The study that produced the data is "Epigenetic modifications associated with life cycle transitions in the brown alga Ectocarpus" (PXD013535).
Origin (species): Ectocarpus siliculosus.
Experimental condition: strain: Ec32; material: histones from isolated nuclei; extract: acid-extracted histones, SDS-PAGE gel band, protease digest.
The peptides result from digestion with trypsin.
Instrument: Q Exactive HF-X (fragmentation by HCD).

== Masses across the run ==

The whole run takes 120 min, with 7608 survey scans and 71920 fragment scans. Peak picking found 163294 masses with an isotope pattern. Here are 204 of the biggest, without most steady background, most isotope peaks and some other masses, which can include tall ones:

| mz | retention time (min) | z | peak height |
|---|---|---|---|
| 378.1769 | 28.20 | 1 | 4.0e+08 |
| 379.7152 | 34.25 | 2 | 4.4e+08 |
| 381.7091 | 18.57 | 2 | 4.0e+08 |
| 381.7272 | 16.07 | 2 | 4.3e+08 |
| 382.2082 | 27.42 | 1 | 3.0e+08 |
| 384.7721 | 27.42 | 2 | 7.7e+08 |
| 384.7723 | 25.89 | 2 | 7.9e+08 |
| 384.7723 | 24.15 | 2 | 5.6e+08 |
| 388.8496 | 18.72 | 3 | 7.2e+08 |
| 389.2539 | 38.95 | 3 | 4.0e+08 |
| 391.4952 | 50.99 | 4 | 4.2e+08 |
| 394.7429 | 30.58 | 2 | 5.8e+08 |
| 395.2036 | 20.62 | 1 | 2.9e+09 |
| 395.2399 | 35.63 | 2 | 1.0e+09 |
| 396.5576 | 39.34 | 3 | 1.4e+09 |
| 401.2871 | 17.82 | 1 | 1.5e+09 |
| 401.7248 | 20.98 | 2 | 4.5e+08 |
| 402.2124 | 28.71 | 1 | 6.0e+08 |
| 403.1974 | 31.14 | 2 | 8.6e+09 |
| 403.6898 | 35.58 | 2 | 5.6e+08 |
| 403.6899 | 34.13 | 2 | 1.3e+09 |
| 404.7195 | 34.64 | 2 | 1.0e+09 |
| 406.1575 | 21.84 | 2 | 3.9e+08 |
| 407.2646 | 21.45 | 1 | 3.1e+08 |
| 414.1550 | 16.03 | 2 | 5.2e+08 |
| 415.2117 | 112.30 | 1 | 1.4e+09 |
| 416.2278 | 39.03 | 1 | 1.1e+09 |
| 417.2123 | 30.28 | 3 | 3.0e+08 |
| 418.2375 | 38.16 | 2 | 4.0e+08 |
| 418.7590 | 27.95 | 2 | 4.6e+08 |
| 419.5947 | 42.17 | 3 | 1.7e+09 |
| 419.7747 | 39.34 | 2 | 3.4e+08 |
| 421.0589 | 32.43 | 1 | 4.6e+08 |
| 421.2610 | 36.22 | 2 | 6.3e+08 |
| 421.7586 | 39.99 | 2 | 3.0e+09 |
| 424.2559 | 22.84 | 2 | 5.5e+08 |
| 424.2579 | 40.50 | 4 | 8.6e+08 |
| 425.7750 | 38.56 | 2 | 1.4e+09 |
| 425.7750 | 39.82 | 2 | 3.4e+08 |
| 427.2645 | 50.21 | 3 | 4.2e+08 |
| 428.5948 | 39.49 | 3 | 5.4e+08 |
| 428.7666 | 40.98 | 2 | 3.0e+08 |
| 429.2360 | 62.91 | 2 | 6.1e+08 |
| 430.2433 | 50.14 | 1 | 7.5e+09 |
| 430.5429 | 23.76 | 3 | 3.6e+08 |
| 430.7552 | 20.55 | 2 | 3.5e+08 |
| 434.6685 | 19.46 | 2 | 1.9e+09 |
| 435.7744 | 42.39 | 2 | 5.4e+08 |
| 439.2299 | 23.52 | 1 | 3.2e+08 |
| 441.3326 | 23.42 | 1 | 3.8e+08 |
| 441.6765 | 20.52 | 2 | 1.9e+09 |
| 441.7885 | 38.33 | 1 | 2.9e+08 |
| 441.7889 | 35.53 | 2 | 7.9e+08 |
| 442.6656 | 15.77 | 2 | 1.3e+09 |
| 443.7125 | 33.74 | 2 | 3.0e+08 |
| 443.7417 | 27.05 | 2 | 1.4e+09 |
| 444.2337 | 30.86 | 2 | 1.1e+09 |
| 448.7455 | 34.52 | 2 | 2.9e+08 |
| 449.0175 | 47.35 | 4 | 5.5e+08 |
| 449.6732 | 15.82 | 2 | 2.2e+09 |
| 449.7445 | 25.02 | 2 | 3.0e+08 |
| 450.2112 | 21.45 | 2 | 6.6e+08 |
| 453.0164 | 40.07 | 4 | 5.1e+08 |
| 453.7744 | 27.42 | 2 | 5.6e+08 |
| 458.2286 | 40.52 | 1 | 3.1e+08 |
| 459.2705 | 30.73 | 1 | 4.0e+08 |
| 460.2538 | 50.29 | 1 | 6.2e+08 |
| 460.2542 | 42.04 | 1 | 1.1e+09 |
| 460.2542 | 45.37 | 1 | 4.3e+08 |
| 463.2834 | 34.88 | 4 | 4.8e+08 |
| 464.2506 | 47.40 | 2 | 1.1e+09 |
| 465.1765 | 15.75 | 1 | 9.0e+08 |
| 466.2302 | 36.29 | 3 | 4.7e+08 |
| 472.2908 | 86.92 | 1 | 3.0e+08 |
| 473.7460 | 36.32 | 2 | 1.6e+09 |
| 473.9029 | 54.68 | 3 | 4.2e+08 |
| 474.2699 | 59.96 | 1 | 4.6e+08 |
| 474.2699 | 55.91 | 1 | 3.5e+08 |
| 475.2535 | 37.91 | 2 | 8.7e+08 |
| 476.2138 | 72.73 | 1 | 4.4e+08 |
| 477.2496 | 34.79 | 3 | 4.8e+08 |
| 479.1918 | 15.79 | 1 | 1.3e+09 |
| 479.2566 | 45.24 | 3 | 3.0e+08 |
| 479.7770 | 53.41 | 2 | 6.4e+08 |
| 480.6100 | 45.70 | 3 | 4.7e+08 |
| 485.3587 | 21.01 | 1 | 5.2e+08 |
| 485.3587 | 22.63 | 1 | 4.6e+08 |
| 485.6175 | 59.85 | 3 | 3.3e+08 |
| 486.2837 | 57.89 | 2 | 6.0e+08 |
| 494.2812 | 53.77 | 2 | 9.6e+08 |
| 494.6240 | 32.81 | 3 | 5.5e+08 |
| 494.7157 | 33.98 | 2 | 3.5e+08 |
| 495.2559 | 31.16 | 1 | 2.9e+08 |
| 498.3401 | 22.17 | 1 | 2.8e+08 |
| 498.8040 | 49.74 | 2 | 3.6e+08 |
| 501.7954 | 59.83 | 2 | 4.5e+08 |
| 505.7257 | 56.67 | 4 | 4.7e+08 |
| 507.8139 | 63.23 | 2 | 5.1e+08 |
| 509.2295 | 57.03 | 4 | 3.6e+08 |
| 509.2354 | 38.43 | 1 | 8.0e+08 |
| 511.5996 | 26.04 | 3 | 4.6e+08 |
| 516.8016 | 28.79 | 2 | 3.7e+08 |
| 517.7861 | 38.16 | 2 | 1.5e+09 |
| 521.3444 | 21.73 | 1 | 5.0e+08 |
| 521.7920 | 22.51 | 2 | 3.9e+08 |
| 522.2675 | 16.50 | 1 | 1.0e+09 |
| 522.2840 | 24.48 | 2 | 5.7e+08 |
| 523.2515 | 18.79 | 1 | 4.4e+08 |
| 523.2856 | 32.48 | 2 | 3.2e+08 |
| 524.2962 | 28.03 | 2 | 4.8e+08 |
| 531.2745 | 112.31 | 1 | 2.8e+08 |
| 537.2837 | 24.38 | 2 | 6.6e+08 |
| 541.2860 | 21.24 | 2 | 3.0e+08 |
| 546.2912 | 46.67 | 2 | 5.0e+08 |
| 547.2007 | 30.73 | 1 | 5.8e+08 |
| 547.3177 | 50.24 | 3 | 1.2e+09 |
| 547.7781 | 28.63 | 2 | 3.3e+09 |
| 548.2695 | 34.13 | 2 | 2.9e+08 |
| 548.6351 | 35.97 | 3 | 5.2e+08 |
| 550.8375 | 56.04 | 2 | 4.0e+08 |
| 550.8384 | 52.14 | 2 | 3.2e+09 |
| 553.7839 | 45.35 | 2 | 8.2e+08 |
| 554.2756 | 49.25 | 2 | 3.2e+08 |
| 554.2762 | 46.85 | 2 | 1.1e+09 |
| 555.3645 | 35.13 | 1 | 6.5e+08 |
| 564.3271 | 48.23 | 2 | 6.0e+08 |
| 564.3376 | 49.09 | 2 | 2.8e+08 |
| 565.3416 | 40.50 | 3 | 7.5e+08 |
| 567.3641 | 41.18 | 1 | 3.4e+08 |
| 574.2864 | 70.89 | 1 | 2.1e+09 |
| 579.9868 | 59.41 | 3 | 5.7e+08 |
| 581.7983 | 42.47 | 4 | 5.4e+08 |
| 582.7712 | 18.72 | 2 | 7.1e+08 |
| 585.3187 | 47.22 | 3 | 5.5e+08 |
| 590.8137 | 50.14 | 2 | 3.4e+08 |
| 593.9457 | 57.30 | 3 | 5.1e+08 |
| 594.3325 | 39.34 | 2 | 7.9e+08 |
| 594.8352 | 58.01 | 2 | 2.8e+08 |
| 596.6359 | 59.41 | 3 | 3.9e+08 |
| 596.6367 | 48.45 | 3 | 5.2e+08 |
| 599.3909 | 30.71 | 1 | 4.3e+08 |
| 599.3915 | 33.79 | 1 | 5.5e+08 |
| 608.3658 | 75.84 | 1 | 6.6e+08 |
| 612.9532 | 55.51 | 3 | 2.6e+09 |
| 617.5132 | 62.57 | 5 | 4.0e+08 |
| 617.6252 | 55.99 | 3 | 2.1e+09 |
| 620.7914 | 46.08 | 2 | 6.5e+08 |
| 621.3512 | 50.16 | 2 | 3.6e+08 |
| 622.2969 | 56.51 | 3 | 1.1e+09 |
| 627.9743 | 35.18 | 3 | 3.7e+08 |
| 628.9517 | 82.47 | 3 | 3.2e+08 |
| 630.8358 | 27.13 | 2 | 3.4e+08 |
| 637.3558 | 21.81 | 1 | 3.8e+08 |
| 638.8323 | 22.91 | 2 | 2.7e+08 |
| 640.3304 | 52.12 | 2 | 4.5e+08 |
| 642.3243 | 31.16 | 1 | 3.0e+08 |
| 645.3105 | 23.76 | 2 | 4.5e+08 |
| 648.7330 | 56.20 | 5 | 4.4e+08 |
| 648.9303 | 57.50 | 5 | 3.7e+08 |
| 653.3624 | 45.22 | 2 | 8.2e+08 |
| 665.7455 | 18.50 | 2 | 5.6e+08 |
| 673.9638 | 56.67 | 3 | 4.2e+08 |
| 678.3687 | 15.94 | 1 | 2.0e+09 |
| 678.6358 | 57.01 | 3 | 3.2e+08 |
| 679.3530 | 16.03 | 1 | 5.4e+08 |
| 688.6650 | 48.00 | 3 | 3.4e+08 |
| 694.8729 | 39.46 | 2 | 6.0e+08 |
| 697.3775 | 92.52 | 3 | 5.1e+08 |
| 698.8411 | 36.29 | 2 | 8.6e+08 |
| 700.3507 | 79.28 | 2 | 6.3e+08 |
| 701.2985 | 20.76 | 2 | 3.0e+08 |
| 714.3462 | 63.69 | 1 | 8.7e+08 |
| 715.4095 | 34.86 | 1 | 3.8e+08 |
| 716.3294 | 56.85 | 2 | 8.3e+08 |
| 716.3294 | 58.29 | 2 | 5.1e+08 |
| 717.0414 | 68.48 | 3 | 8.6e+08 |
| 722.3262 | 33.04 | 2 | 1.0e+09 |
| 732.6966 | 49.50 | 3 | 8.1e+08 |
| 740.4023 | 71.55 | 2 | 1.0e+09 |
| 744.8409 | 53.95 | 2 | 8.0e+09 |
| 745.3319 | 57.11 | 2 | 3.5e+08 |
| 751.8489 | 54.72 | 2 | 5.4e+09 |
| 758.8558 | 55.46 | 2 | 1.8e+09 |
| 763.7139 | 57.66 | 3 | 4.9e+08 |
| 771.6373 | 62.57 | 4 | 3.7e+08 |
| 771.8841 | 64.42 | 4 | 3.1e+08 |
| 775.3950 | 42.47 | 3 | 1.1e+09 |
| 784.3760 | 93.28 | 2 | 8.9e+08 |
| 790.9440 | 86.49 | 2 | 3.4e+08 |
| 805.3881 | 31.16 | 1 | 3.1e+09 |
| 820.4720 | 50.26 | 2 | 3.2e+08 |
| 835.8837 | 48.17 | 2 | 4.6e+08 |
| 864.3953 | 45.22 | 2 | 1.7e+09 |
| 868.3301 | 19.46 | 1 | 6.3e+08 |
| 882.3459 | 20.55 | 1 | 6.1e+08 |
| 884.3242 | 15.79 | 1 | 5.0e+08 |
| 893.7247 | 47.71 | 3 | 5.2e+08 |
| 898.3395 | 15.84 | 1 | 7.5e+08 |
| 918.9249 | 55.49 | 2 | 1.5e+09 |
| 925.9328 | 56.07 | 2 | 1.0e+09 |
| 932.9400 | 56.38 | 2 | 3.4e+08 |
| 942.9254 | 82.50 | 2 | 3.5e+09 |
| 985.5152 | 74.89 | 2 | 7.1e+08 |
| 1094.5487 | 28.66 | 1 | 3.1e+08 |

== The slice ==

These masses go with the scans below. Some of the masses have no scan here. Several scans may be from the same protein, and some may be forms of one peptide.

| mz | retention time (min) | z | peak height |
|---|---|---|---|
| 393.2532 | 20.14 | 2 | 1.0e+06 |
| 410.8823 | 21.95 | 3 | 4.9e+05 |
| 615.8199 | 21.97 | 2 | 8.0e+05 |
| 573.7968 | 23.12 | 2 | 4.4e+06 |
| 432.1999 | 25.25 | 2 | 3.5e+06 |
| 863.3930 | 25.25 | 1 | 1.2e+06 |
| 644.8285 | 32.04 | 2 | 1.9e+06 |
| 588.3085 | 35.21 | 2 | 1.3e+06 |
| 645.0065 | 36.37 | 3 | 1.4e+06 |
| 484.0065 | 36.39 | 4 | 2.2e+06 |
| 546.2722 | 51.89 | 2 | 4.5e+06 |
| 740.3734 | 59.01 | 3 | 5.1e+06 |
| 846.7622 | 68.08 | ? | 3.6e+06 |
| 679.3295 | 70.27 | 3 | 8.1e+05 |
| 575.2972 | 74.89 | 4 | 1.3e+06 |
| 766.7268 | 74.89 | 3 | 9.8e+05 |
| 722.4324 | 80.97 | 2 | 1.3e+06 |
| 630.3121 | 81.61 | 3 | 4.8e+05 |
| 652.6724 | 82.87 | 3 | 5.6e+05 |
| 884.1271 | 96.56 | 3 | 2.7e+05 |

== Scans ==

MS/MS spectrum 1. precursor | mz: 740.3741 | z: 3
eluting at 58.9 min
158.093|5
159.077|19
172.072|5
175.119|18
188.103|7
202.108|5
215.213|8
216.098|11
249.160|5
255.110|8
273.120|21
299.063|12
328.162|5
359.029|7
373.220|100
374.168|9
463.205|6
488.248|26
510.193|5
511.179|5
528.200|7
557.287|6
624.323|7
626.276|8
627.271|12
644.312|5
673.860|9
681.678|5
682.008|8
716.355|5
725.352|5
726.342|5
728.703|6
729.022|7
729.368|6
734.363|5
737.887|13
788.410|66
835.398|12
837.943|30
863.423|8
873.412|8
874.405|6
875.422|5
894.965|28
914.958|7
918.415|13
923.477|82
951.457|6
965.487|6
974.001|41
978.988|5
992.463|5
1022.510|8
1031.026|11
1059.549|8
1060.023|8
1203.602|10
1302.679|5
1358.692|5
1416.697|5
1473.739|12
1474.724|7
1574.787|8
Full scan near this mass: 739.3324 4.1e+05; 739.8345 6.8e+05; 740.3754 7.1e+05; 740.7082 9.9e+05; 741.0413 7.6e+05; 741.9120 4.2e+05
Peak identities:
* 175.119 = y1
* 373.220 = y3
* 488.248 = y4
* 716.355 = y6
* 863.423 = y7
* 992.463 = y8
* 624.323 = y10++
* 673.860 = y11++
* 737.887 = y12++
* 788.410 = y13++
* 837.943 = y14++
* 894.965 = y15++
* 923.477 = y16++
* 974.001 = y17++
* 1031.026 = y18++
* 159.077 = b2
* 273.120 = b3
* 374.168 = b4
* 873.412 = b9
* 158.093 = y1-NH3
* 729.368 = y12-NH3++
* 965.487 = y17-NH3++
* 1022.510 = y18-NH3++
* 255.110 = b3-H2O
* 528.200 = b6-NH3
* 627.271 = b7-NH3
* 734.363 = precursor-H2O+++
* 172.072 = int(GN)
* 188.103 = int(NT-CO)
* 216.098 = int(NT)
Best candidate: TGNTGNVTQVRVEFLDDPTR (near certain)
Source protein: 40S ribosomal protein S28 (Esi_0216_0041, D7FRM9)

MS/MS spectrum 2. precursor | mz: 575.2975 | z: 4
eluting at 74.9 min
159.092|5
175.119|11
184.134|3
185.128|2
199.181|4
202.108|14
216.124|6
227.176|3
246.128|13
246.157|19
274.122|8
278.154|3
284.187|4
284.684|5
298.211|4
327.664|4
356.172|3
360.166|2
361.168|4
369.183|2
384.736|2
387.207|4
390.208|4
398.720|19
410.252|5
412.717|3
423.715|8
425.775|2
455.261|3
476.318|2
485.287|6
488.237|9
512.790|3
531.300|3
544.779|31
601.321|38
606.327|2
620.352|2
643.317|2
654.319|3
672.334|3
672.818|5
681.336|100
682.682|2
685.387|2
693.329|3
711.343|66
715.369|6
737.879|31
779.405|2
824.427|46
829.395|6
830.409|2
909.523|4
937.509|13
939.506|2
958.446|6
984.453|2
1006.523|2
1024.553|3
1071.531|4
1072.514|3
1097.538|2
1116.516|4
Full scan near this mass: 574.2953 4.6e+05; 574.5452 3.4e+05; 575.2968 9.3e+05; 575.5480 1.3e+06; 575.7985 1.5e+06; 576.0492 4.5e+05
Peak identities:
* 175.119 = y1
* 246.157 = y2
* 531.300 = y4
* 423.715 = y6++
* 488.237 = y7++
* 544.779 = y8++
* 601.321 = y9++
* 681.336 = y10++
* 737.879 = y11++
* 715.369 = y17+++
* 410.252 = b4
* 711.343 = b7
* 356.172 = b7++
* 824.427 = b8
* 412.717 = b8++
* 937.509 = b9
* 1097.538 = b10
* 643.317 = y5-NH3
* 829.395 = y6-NH3
* 958.446 = y7-NH3
* 1071.531 = y8-NH3
* 672.334 = y10-H2O++
* 672.818 = y10-NH3++
* 693.329 = b7-H2O
* 909.523 = a9
* 199.181 = int(IL-CO)
* 227.176 = int(IL)
* 246.128 = int(LC[Carbamidomethyl]-CO)
* 274.122 = int(LC[Carbamidomethyl])
* 387.207 = int(ILC[Carbamidomethyl])
* 654.319 = int(PVREGD)
* 159.092 = Imm-W
Best candidate: GPVREGDILC[Carbamidomethyl]LLEWEREAR (near certain)
Source protein: 40S ribosomal protein S28 (Esi_0216_0041, D7FRM9)

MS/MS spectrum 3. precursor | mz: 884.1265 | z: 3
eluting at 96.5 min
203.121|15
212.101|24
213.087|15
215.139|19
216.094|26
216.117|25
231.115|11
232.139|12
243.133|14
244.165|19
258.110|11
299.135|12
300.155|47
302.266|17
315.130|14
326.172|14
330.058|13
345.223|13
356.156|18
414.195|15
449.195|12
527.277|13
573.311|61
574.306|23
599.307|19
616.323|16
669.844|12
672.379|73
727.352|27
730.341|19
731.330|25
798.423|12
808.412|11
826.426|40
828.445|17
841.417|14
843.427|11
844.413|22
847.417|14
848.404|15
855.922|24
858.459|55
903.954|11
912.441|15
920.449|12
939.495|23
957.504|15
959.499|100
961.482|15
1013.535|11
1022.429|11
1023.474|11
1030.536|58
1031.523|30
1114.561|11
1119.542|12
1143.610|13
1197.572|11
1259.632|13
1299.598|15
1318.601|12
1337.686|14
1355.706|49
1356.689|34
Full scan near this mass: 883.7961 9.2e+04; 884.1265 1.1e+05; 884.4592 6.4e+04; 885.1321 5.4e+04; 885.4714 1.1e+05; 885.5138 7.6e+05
Peak identities:
* 232.139 = y2
* 345.223 = y3
* 573.311 = y5
* 672.379 = y6
* 858.459 = y7
* 959.499 = y8
* 1030.536 = y9
* 1143.610 = y10
* 1355.706 = y12
* 855.922 = y16++
* 300.155 = b3
* 599.307 = b6
* 727.352 = b7
* 826.426 = b8
* 939.495 = b9
* 841.417 = y7-NH3
* 1013.535 = y9-NH3
* 1337.686 = y12-H2O
* 669.844 = y12-NH3++
* 847.417 = y16-NH3++
* 903.954 = y17-NH3++
* 808.412 = b8-H2O
* 212.101 = int(PN)
* 213.087 = int(PD)
* 215.139 = int(EI-CO)
* 243.133 = int(EI)
* 299.135 = int(PNS)
* 315.130 = int(GEQ)
* 326.172 = int(PDL)
* 356.156 = int(GPNS)
* 414.195 = int(GEQV)
Best candidate: AVEIGEQVLGPNSPDLATWVNNLGR isolated at M+1 (near certain)
Source protein: TPR repeat-containing protein (Esi_0319_0029, D7FWZ8)

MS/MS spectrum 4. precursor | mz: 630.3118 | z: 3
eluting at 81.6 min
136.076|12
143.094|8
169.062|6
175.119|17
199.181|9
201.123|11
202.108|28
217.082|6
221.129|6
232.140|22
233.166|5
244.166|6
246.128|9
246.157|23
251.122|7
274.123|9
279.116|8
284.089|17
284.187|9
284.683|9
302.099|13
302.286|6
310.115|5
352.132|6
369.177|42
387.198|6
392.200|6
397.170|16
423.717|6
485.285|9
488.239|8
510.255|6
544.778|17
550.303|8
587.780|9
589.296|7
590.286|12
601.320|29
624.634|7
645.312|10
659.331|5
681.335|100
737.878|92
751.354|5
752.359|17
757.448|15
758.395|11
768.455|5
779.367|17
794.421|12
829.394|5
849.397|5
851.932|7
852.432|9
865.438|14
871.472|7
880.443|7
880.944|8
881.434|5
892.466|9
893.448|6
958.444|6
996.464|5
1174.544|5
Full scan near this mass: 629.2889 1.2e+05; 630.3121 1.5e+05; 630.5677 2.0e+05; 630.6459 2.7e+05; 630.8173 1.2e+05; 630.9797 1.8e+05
Relative to scan 2, this peptide measures about 409.25 Da lighter. The peaks in common include scan 2's y1, y2, y6++, y7++, y8++, y9++, y10++ and y11++. Moved by the same mass: that scan's b7 to 302.099 (b3 here).
Peak identities:
* 175.119 = y1
* 246.157 = y2
* 423.717 = y6++
* 488.239 = y7++
* 544.778 = y8++
* 601.320 = y9++
* 681.335 = y10++
* 737.878 = y11++
* 794.421 = y12++
* 851.932 = y13++
* 880.443 = y14++
* 302.099 = b3
* 829.394 = y6-NH3
* 958.444 = y7-NH3
* 169.062 = b2-H2O
* 284.089 = b3-H2O
* 397.170 = b4-H2O
* 510.255 = b5-H2O
* 849.397 = b14-NH3++
* 624.634 = precursor-NH3+++
* 246.128 = int(LC[Carbamidomethyl]-CO)
* 274.123 = int(LC[Carbamidomethyl])
* 852.432 = y13++ M+1
* 880.944 = y14++ M+1
Best candidate: EGDILC[Carbamidomethyl]LLEWEREAR (near certain)
Source protein: 40S ribosomal protein S28 (Esi_0216_0041, D7FRM9)

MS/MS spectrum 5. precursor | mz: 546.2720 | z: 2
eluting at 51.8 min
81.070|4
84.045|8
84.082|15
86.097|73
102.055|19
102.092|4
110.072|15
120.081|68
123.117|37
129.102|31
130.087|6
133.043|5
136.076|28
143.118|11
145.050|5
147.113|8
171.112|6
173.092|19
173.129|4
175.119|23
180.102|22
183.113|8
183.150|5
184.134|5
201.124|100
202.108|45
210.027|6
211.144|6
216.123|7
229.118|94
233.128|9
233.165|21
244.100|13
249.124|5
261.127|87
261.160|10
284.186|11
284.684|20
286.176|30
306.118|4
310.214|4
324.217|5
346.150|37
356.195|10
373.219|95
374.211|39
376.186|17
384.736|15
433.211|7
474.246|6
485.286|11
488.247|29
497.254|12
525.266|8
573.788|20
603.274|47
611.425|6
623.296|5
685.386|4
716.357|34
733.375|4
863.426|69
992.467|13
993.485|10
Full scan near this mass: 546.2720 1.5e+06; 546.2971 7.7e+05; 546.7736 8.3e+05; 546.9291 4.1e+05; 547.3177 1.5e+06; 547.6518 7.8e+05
Relative to scan 1, the neutral mass is about 1127.57 Da lighter. The peaks in common include that scan's y1, y3, y4, y6, y7 and y8.
Peak identities:
* 175.119 = y1
* 373.219 = y3
* 488.247 = y4
* 603.274 = y5
* 716.357 = y6
* 863.426 = y7
* 992.467 = y8
* 229.118 = b2
* 376.186 = b3
* 356.195 = y3-NH3
* 201.124 = a2
* 233.165 = int(FL-CO)
* 261.160 = int(FL)
* 84.045 = Imm-E-H2O
* 86.097 = Imm-L/I
* 102.055 = Imm-E
* 120.081 = Imm-F
Best candidate: VEFLDDPTR (near certain)
Source protein: 40S ribosomal protein S28 (Esi_0216_0041, D7FRM9)

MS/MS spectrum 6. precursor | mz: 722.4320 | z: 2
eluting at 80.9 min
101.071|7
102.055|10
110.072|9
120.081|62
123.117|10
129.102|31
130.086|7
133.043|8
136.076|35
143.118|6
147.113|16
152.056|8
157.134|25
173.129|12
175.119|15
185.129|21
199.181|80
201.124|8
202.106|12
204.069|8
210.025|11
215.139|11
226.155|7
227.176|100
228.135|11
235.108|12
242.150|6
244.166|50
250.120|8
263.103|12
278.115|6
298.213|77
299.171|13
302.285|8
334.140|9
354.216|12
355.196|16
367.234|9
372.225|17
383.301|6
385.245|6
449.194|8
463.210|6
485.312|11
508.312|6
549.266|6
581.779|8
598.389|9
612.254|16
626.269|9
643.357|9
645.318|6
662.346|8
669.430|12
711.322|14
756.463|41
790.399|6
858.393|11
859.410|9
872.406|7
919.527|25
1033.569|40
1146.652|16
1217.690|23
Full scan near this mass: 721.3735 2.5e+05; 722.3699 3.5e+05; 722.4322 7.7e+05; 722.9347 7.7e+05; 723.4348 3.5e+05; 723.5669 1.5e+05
Peak identities:
* 147.113 = y1
* 244.166 = y2
* 372.225 = y3
* 485.312 = y4
* 598.389 = y5
* 669.430 = y6
* 756.463 = y7
* 919.527 = y8
* 1033.569 = y9
* 1146.652 = y10
* 1217.690 = y11
* 227.176 = b2
* 298.213 = b3
* 129.102 = y1-H2O
* 130.086 = y1-NH3
* 226.155 = y2-H2O
* 354.216 = y3-H2O
* 355.196 = y3-NH3
* 508.312 = b5-NH3
* 199.181 = a2
* 157.134 = int(LA-CO)
* 185.129 = int(LA)
* 228.135 = int(LN)
* 242.150 = int(LQ)
* 250.120 = int(NY-CO)
* 278.115 = int(NY)
* 299.171 = int(ALN)
* 385.245 = int(SALL)
* 101.071 = Imm-Q
* 136.076 = Imm-Y
Best candidate: LLALNYSALLQPK (near certain)
Source protein: Abortive infection protein (Esi_0148_0049, D8LFE3)

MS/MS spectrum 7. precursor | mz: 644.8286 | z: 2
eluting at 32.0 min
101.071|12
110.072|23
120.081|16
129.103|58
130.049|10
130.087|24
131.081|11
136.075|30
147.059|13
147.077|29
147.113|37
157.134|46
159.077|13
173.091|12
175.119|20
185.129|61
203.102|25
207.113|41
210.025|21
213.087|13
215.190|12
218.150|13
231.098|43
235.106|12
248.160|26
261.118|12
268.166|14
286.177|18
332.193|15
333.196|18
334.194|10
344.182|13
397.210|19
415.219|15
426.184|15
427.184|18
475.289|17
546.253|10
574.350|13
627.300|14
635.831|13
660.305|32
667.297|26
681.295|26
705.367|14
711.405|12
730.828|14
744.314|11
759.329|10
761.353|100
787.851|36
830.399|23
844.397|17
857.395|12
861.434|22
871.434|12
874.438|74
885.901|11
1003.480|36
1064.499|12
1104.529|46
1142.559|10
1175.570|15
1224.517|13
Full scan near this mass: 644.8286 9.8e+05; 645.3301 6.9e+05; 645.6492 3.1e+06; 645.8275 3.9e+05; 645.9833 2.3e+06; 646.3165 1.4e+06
Peak identities: -
Best candidate: unassigned

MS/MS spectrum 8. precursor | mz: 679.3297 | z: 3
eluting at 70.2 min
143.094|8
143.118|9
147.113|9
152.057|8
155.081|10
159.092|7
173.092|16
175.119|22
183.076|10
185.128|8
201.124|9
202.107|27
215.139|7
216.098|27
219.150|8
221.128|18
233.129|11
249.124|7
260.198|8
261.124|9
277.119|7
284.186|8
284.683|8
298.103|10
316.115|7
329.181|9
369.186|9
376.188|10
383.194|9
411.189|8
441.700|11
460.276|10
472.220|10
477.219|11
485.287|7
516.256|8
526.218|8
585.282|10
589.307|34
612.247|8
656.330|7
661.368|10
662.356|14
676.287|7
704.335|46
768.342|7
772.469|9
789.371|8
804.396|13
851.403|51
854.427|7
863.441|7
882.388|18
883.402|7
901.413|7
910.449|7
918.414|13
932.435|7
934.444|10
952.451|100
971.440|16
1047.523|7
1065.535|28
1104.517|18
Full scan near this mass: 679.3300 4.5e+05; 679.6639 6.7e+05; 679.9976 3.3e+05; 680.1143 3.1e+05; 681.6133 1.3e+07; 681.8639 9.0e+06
Peak identities:
* 175.119 = y1
* 589.307 = y4
* 704.335 = y5
* 851.403 = y6
* 952.451 = y7
* 1065.535 = y8
* 804.396 = y13++
* 316.115 = b3
* 971.440 = b9
* 934.444 = y7-H2O
* 1047.523 = y8-H2O
* 183.076 = b2-H2O
* 298.103 = b3-H2O
* 411.189 = b4-H2O
* 526.218 = b5-H2O
* 768.342 = b7-H2O
* 882.388 = b8-H2O
* 441.700 = b8-H2O++
* 477.219 = b9-H2O++
* 173.092 = a2
* 185.128 = int(AL)
* 215.139 = int(LT)
* 221.128 = int(TF-CO)
* 249.124 = int(TF)
* 159.092 = Imm-W
Best candidate: EADLDKNNALTFDEWVR (near certain)
Source protein: Abortive infection protein (Esi_0148_0049, D8LFE3)

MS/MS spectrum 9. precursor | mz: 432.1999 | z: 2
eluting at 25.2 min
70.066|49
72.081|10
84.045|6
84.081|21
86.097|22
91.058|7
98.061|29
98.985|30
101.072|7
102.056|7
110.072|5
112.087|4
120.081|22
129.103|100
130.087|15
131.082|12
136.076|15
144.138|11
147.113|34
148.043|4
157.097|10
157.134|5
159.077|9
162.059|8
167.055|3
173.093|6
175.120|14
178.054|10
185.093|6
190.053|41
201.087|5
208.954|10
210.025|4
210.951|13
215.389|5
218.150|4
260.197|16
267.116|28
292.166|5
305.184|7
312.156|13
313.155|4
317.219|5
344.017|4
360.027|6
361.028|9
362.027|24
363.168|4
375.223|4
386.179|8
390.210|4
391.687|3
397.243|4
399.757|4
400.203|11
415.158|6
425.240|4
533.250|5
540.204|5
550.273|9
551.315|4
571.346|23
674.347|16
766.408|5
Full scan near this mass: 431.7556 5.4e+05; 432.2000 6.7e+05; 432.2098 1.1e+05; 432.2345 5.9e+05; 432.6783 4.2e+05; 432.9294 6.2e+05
Peak identities:
* 147.113 = y1
* 260.197 = y2
* 317.219 = y3
* 674.347 = y6
* 190.053 = b1
* 129.103 = y1-H2O
* 130.087 = y1-NH3
* 540.204 = b5-CH4SO
* 162.059 = a1
* 400.203 = precursor-CH4SO++
* 84.045 = Imm-Q-NH3
* 84.081 = Imm-K-NH3
* 86.097 = Imm-L/I
* 101.072 = Imm-Q
Best candidate: [Acetyl]-M[Oxidation]DNQGIK (near certain)
Source protein: 40S ribosomal protein S28 (Esi_0216_0041, D7FRM9)

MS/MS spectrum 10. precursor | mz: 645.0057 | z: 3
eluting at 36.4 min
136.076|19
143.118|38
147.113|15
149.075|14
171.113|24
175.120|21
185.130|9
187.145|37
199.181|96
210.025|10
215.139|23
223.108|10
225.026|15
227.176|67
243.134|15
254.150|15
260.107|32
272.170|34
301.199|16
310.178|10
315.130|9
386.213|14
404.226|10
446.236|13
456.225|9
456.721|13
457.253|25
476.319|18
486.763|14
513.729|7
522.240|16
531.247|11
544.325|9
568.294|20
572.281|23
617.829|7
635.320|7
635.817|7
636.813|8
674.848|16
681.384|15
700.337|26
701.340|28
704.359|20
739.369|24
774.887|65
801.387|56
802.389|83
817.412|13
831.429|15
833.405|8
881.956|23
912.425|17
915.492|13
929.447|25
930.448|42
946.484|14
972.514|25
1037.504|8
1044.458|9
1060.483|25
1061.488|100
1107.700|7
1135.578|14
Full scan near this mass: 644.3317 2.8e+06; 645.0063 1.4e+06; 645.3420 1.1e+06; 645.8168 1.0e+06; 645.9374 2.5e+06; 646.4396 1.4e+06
Peak identities:
* 175.120 = y1
* 544.325 = y5
* 681.384 = y6
* 915.492 = y8
* 972.514 = y9
* 486.763 = y9++
* 1135.578 = y10
* 568.294 = y10++
* 617.829 = y11++
* 674.848 = y12++
* 739.369 = y13++
* 774.887 = y14++
* 831.429 = y15++
* 881.956 = y16++
* 171.113 = b2
* 254.150 = b3-H2O
* 143.118 = a2
* 315.130 = int(AEN)
* 136.076 = Imm-Y
Best candidate: AVTIAENVYGPHHAQVAR (near certain)
Source protein: TPR repeat-containing protein (Esi_0319_0029, D7FWZ8)
Further peaks fit a co-eluting peptide: LIMQTQDANPR, charge 2, m/z 643.83; its peaks: b2 227.176, y2 272.170, y3 386.213, y4 457.253, y5 572.281, y6 700.337, y7 801.387, y8 929.447, y9 1060.483

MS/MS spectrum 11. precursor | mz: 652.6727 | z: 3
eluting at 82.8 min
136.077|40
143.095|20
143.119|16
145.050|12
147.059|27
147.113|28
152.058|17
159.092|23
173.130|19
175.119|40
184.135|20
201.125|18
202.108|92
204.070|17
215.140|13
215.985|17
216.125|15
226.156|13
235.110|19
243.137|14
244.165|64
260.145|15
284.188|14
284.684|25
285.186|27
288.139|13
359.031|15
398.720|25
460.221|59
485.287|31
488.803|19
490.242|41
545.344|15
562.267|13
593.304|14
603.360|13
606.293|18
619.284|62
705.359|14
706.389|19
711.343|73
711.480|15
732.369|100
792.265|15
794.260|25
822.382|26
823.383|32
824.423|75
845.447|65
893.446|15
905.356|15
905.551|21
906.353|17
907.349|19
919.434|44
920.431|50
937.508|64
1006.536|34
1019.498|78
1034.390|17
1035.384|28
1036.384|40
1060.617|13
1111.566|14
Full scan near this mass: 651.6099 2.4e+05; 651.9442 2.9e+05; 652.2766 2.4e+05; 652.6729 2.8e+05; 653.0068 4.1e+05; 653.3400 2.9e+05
Compared with scan 2, this peptide measures about 342.16 Da lighter. The peaks in common include that scan's b7, b8, b9 and y1.
Peak identities:
* 175.119 = y1
* 490.242 = y3
* 619.284 = y4
* 732.369 = y5
* 845.447 = y6
* 1019.498 = y7
* 711.343 = b7
* 824.423 = b8
* 937.508 = b9
* 1111.566 = b10
* 226.156 = a3
* 159.092 = Imm-W
Best candidate: GPVREGDILC[Propionamide]LLEWER (very likely)
Source protein: 40S ribosomal protein S28 (Esi_0216_0041, D7FRM9)

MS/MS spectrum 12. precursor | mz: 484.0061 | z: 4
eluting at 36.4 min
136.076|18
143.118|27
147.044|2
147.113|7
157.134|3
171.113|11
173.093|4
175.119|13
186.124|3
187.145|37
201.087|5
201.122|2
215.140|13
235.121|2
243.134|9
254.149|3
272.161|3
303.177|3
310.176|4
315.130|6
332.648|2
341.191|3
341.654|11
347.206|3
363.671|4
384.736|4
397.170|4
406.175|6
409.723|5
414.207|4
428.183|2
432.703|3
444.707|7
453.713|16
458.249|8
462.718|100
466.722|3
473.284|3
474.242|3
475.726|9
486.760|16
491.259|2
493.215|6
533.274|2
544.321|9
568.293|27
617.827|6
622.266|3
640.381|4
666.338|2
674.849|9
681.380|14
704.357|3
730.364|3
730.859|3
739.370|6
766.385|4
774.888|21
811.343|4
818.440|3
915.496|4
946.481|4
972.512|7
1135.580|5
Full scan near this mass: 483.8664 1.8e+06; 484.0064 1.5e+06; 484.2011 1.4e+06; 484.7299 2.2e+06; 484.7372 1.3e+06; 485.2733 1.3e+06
The same neutral mass as scan 10, in a different charge state and at about the same time. Shared peaks include that scan's y9, y9++, y10, y10++, y11++, y12++, y13++ and y14++.
Peak identities:
* 175.119 = y1
* 473.284 = y4
* 544.321 = y5
* 681.380 = y6
* 341.191 = y6++
* 818.440 = y7
* 409.723 = y7++
* 915.496 = y8
* 458.249 = y8++
* 972.512 = y9
* 486.760 = y9++
* 1135.580 = y10
* 568.293 = y10++
* 617.827 = y11++
* 674.849 = y12++
* 739.370 = y13++
* 774.888 = y14++
* 171.113 = b2
* 272.161 = b3
* 666.338 = y12-NH3++
* 730.364 = y13-H2O++
* 254.149 = b3-H2O
* 143.118 = a2
* 173.093 = int(AE-CO)
* 187.145 = int(TI-CO)
* 201.087 = int(AE)
* 201.122 = int(VT)
* 215.140 = int(TI)
* 235.121 = int(PH)
* 315.130 = int(AEN)
* 136.076 = Imm-Y
* 730.859 = y13-H2O++ M+1
Best candidate: AVTIAENVYGPHHAQVAR (near certain)
Source protein: TPR repeat-containing protein (Esi_0319_0029, D7FWZ8)

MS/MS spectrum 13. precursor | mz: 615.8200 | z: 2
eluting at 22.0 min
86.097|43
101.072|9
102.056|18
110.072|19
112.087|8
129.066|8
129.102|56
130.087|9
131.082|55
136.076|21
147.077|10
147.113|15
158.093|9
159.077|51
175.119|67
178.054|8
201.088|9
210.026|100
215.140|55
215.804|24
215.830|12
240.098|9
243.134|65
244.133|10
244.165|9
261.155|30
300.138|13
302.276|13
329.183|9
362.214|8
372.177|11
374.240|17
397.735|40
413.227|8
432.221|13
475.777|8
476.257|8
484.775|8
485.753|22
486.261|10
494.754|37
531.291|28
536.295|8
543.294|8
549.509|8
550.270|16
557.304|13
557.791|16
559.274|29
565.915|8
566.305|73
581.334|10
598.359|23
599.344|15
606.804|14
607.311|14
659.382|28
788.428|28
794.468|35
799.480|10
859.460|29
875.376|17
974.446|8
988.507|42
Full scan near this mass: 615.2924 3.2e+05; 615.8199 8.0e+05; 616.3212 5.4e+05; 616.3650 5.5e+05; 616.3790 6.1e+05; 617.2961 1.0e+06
Peak identities:
* 175.119 = y1
* 432.221 = y3
* 531.291 = y4
* 659.382 = y5
* 788.428 = y6
* 859.460 = y7
* 988.507 = y8
* 494.754 = y8++
* 559.274 = y9++
* 243.134 = b2
* 372.177 = b3
* 158.093 = y1-NH3
* 485.753 = y8-H2O++
* 550.270 = y9-H2O++
* 215.140 = a2
* 607.311 = precursor-NH3++
* 329.183 = int(AEK)
* 86.097 = Imm-L/I
* 101.072 = Imm-Q
* 102.056 = Imm-E
* 112.087 = Imm-R-NH3
Best candidate: LEEAEKVQER (near certain)
Source protein: TPR repeat-containing protein (Esi_0319_0029, D7FWZ8)

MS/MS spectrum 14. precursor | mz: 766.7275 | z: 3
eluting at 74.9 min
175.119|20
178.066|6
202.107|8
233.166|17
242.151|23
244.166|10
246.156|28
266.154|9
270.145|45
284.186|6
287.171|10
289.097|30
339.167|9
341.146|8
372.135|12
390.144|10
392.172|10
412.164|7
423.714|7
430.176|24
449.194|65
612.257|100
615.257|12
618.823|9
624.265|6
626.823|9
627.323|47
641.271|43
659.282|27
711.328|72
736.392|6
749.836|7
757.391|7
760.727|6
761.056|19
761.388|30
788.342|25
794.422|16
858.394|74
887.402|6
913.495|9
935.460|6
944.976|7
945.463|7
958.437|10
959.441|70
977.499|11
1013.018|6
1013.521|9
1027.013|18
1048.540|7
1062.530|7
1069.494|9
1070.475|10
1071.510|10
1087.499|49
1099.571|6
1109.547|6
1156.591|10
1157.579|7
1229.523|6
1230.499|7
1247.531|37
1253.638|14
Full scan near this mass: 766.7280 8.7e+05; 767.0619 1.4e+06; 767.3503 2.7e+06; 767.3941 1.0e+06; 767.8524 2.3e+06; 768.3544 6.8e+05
Same neutral mass as scan 2, at another charge and at about the same time. Shared peaks include scan 2's y1, y2 and y6++.
Peak identities:
* 175.119 = y1
* 246.156 = y2
* 266.154 = y4++
* 423.714 = y6++
* 794.422 = y12++
* 944.976 = y15++
* 1027.013 = b17++
* 1062.530 = b18++
* 958.437 = y7-NH3
* 1071.510 = y8-NH3
* 760.727 = precursor-H2O+++
* 761.056 = precursor-NH3+++
* 761.388 = precursor-NH3+++ M+1
Best candidate: GPVREGDILC[Carbamidomethyl]LLEWEREAR (very likely)
Source protein: 40S ribosomal protein S28 (Esi_0216_0041, D7FRM9)

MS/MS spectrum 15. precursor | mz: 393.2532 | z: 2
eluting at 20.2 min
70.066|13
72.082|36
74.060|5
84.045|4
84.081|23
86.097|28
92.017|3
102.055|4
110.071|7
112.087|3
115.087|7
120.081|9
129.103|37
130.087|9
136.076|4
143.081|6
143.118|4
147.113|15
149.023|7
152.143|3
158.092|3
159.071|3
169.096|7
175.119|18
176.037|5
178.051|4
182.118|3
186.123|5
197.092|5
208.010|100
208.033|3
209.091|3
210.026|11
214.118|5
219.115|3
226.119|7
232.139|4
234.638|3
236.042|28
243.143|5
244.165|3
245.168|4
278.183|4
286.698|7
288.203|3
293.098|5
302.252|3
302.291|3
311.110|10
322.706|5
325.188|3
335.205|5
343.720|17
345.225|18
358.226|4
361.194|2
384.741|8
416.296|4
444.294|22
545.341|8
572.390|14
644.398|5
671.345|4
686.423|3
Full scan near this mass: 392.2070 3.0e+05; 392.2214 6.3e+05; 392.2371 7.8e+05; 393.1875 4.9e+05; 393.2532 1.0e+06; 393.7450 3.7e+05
Peak identities:
* 175.119 = y1
* 232.139 = y2
* 345.225 = y3
* 444.294 = y4
* 572.390 = y5
* 286.698 = y5++
* 343.720 = y6++
* 214.118 = b2
* 158.092 = y1-NH3
* 278.183 = y5-NH3++
* 335.205 = y6-NH3++
* 197.092 = b2-NH3
* 325.188 = b3-NH3
* 186.123 = a2
* 384.741 = precursor-NH3++
* 72.082 = Imm-V
* 84.081 = Imm-K-NH3
* 86.097 = Imm-L/I
* 112.087 = Imm-R-NH3
Best candidate: VNKVLGR (near certain)
Source protein: 40S ribosomal protein S28 (Esi_0216_0041, D7FRM9)

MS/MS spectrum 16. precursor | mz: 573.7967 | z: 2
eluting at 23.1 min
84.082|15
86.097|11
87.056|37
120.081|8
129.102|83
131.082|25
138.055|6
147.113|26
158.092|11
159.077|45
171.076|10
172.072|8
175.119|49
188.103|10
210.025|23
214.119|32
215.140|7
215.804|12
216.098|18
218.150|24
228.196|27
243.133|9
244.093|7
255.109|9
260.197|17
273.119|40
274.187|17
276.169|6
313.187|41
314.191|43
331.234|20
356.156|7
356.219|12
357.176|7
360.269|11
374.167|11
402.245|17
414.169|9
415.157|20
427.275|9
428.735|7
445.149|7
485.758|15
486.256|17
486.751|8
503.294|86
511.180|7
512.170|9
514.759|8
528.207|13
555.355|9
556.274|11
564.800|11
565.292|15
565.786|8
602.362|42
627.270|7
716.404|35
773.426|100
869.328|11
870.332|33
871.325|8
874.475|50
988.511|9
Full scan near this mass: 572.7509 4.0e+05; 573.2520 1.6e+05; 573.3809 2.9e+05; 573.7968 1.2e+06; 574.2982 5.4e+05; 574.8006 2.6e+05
Compared with scan 1, this peptide measures about 1072.52 Da lighter. Recurring here: scan 1's b2, b3, b4 and y1.
Peak identities:
* 175.119 = y1
* 274.187 = y2
* 402.245 = y3
* 503.294 = y4
* 602.362 = y5
* 716.404 = y6
* 773.426 = y7
* 874.475 = y8
* 988.511 = y9
* 159.077 = b2
* 273.119 = b3
* 374.167 = b4
* 158.092 = y1-NH3
* 428.735 = y8-H2O++
* 485.758 = y9-H2O++
* 514.759 = y10-NH3++
* 255.109 = b3-H2O
* 356.156 = b4-H2O
* 528.207 = b6-NH3
* 627.270 = b7-NH3
* 131.082 = a2
* 172.072 = int(GN)
* 188.103 = int(NT-CO)
* 214.119 = int(NV)
* 216.098 = int(NT)
* 87.056 = Imm-N
* 486.256 = y9-H2O++ M+1
Best candidate: TGNTGNVTQVR (near certain)
Source protein: 40S ribosomal protein S28 (Esi_0216_0041, D7FRM9)

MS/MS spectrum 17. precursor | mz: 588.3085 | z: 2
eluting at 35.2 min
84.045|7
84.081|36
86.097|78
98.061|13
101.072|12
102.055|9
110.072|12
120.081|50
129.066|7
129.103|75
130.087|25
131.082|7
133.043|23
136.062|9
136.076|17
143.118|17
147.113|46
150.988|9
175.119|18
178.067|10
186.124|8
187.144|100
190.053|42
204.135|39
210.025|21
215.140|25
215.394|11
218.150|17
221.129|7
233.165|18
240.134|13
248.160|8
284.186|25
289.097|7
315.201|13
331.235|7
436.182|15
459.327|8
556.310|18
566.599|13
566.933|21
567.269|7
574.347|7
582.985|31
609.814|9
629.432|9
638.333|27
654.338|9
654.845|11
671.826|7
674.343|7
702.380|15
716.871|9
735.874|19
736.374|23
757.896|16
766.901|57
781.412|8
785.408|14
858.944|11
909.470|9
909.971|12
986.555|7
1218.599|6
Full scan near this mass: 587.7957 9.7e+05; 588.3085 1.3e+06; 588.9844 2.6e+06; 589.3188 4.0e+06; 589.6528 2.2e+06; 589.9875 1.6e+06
Against scan 9, the neutral mass is about 312.22 Da heavier. Recurring here: scan 9's b1 and y1. Shifted by that mass: scan 9's y3 to 629.432 (y6 here).
Peak identities:
* 147.113 = y1
* 218.150 = y2
* 331.235 = y3
* 459.327 = y4
* 629.432 = y6
* 190.053 = b1
* 129.103 = y1-H2O
* 130.087 = y1-NH3
* 556.310 = precursor-CH4SO++
* 84.045 = Imm-Q-NH3
* 84.081 = Imm-K-NH3
* 86.097 = Imm-L/I
* 101.072 = Imm-Q
Best candidate: [Acetyl]-M[Oxidation]DNQGIKLAK (near certain)
Source protein: 40S ribosomal protein S28 (Esi_0216_0041, D7FRM9)

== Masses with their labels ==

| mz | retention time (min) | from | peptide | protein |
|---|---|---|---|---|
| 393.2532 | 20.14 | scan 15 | VNKVLGR | 40S ribosomal protein S28 (D7FRM9) |
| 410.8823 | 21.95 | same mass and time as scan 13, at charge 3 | LEEAEKVQER | TPR repeat-containing protein (D7FWZ8) |
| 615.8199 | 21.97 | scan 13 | LEEAEKVQER | TPR repeat-containing protein (D7FWZ8) |
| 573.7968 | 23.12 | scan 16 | TGNTGNVTQVR | 40S ribosomal protein S28 (D7FRM9) |
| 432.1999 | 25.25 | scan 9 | [Acetyl]-M[Oxidation]DNQGIK | 40S ribosomal protein S28 (D7FRM9) |
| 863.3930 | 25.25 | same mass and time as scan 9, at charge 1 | [Acetyl]-M[Oxidation]DNQGIK | 40S ribosomal protein S28 (D7FRM9) |
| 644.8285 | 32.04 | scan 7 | unlabelled | - |
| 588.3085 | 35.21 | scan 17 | [Acetyl]-M[Oxidation]DNQGIKLAK | 40S ribosomal protein S28 (D7FRM9) |
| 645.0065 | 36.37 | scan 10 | AVTIAENVYGPHHAQVAR | TPR repeat-containing protein (D7FWZ8) |
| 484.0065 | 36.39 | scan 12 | AVTIAENVYGPHHAQVAR | TPR repeat-containing protein (D7FWZ8) |
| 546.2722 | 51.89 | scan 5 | VEFLDDPTR | 40S ribosomal protein S28 (D7FRM9) |
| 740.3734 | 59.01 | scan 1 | TGNTGNVTQVRVEFLDDPTR | 40S ribosomal protein S28 (D7FRM9) |
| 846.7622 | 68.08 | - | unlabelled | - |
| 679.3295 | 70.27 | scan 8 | EADLDKNNALTFDEWVR | Abortive infection protein (D8LFE3) |
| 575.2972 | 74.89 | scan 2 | GPVREGDILC[Carbamidomethyl]LLEWEREAR | 40S ribosomal protein S28 (D7FRM9) |
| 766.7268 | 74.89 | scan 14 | GPVREGDILC[Carbamidomethyl]LLEWEREAR | 40S ribosomal protein S28 (D7FRM9) |
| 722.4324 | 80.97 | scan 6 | LLALNYSALLQPK | Abortive infection protein (D8LFE3) |
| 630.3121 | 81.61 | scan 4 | EGDILC[Carbamidomethyl]LLEWEREAR | 40S ribosomal protein S28 (D7FRM9) |
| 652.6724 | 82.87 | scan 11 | GPVREGDILC[Propionamide]LLEWER | 40S ribosomal protein S28 (D7FRM9) |
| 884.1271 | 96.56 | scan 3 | AVEIGEQVLGPNSPDLATWVNNLGR isolated at M+1 | TPR repeat-containing protein (D7FWZ8) |

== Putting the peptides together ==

- Scans 1, 2, 4, 5, 9, 11, 14, 15, 16 and 17: 9 peptides of 40S ribosomal protein S28 (Esi_0216_0041, D7FRM9). These scans cover residues 1-37 and 45-63 of its 66 residues.
- Scans 3, 10, 12 and 13: 3 peptides of TPR repeat-containing protein (Esi_0319_0029, D7FWZ8). These scans cover residues 36-60 and 68-95 of its 114 residues.
- Scans 6 and 8: 2 peptides of Abortive infection protein (Esi_0148_0049, D8LFE3). These scans cover residues 355-384 of its 392 residues.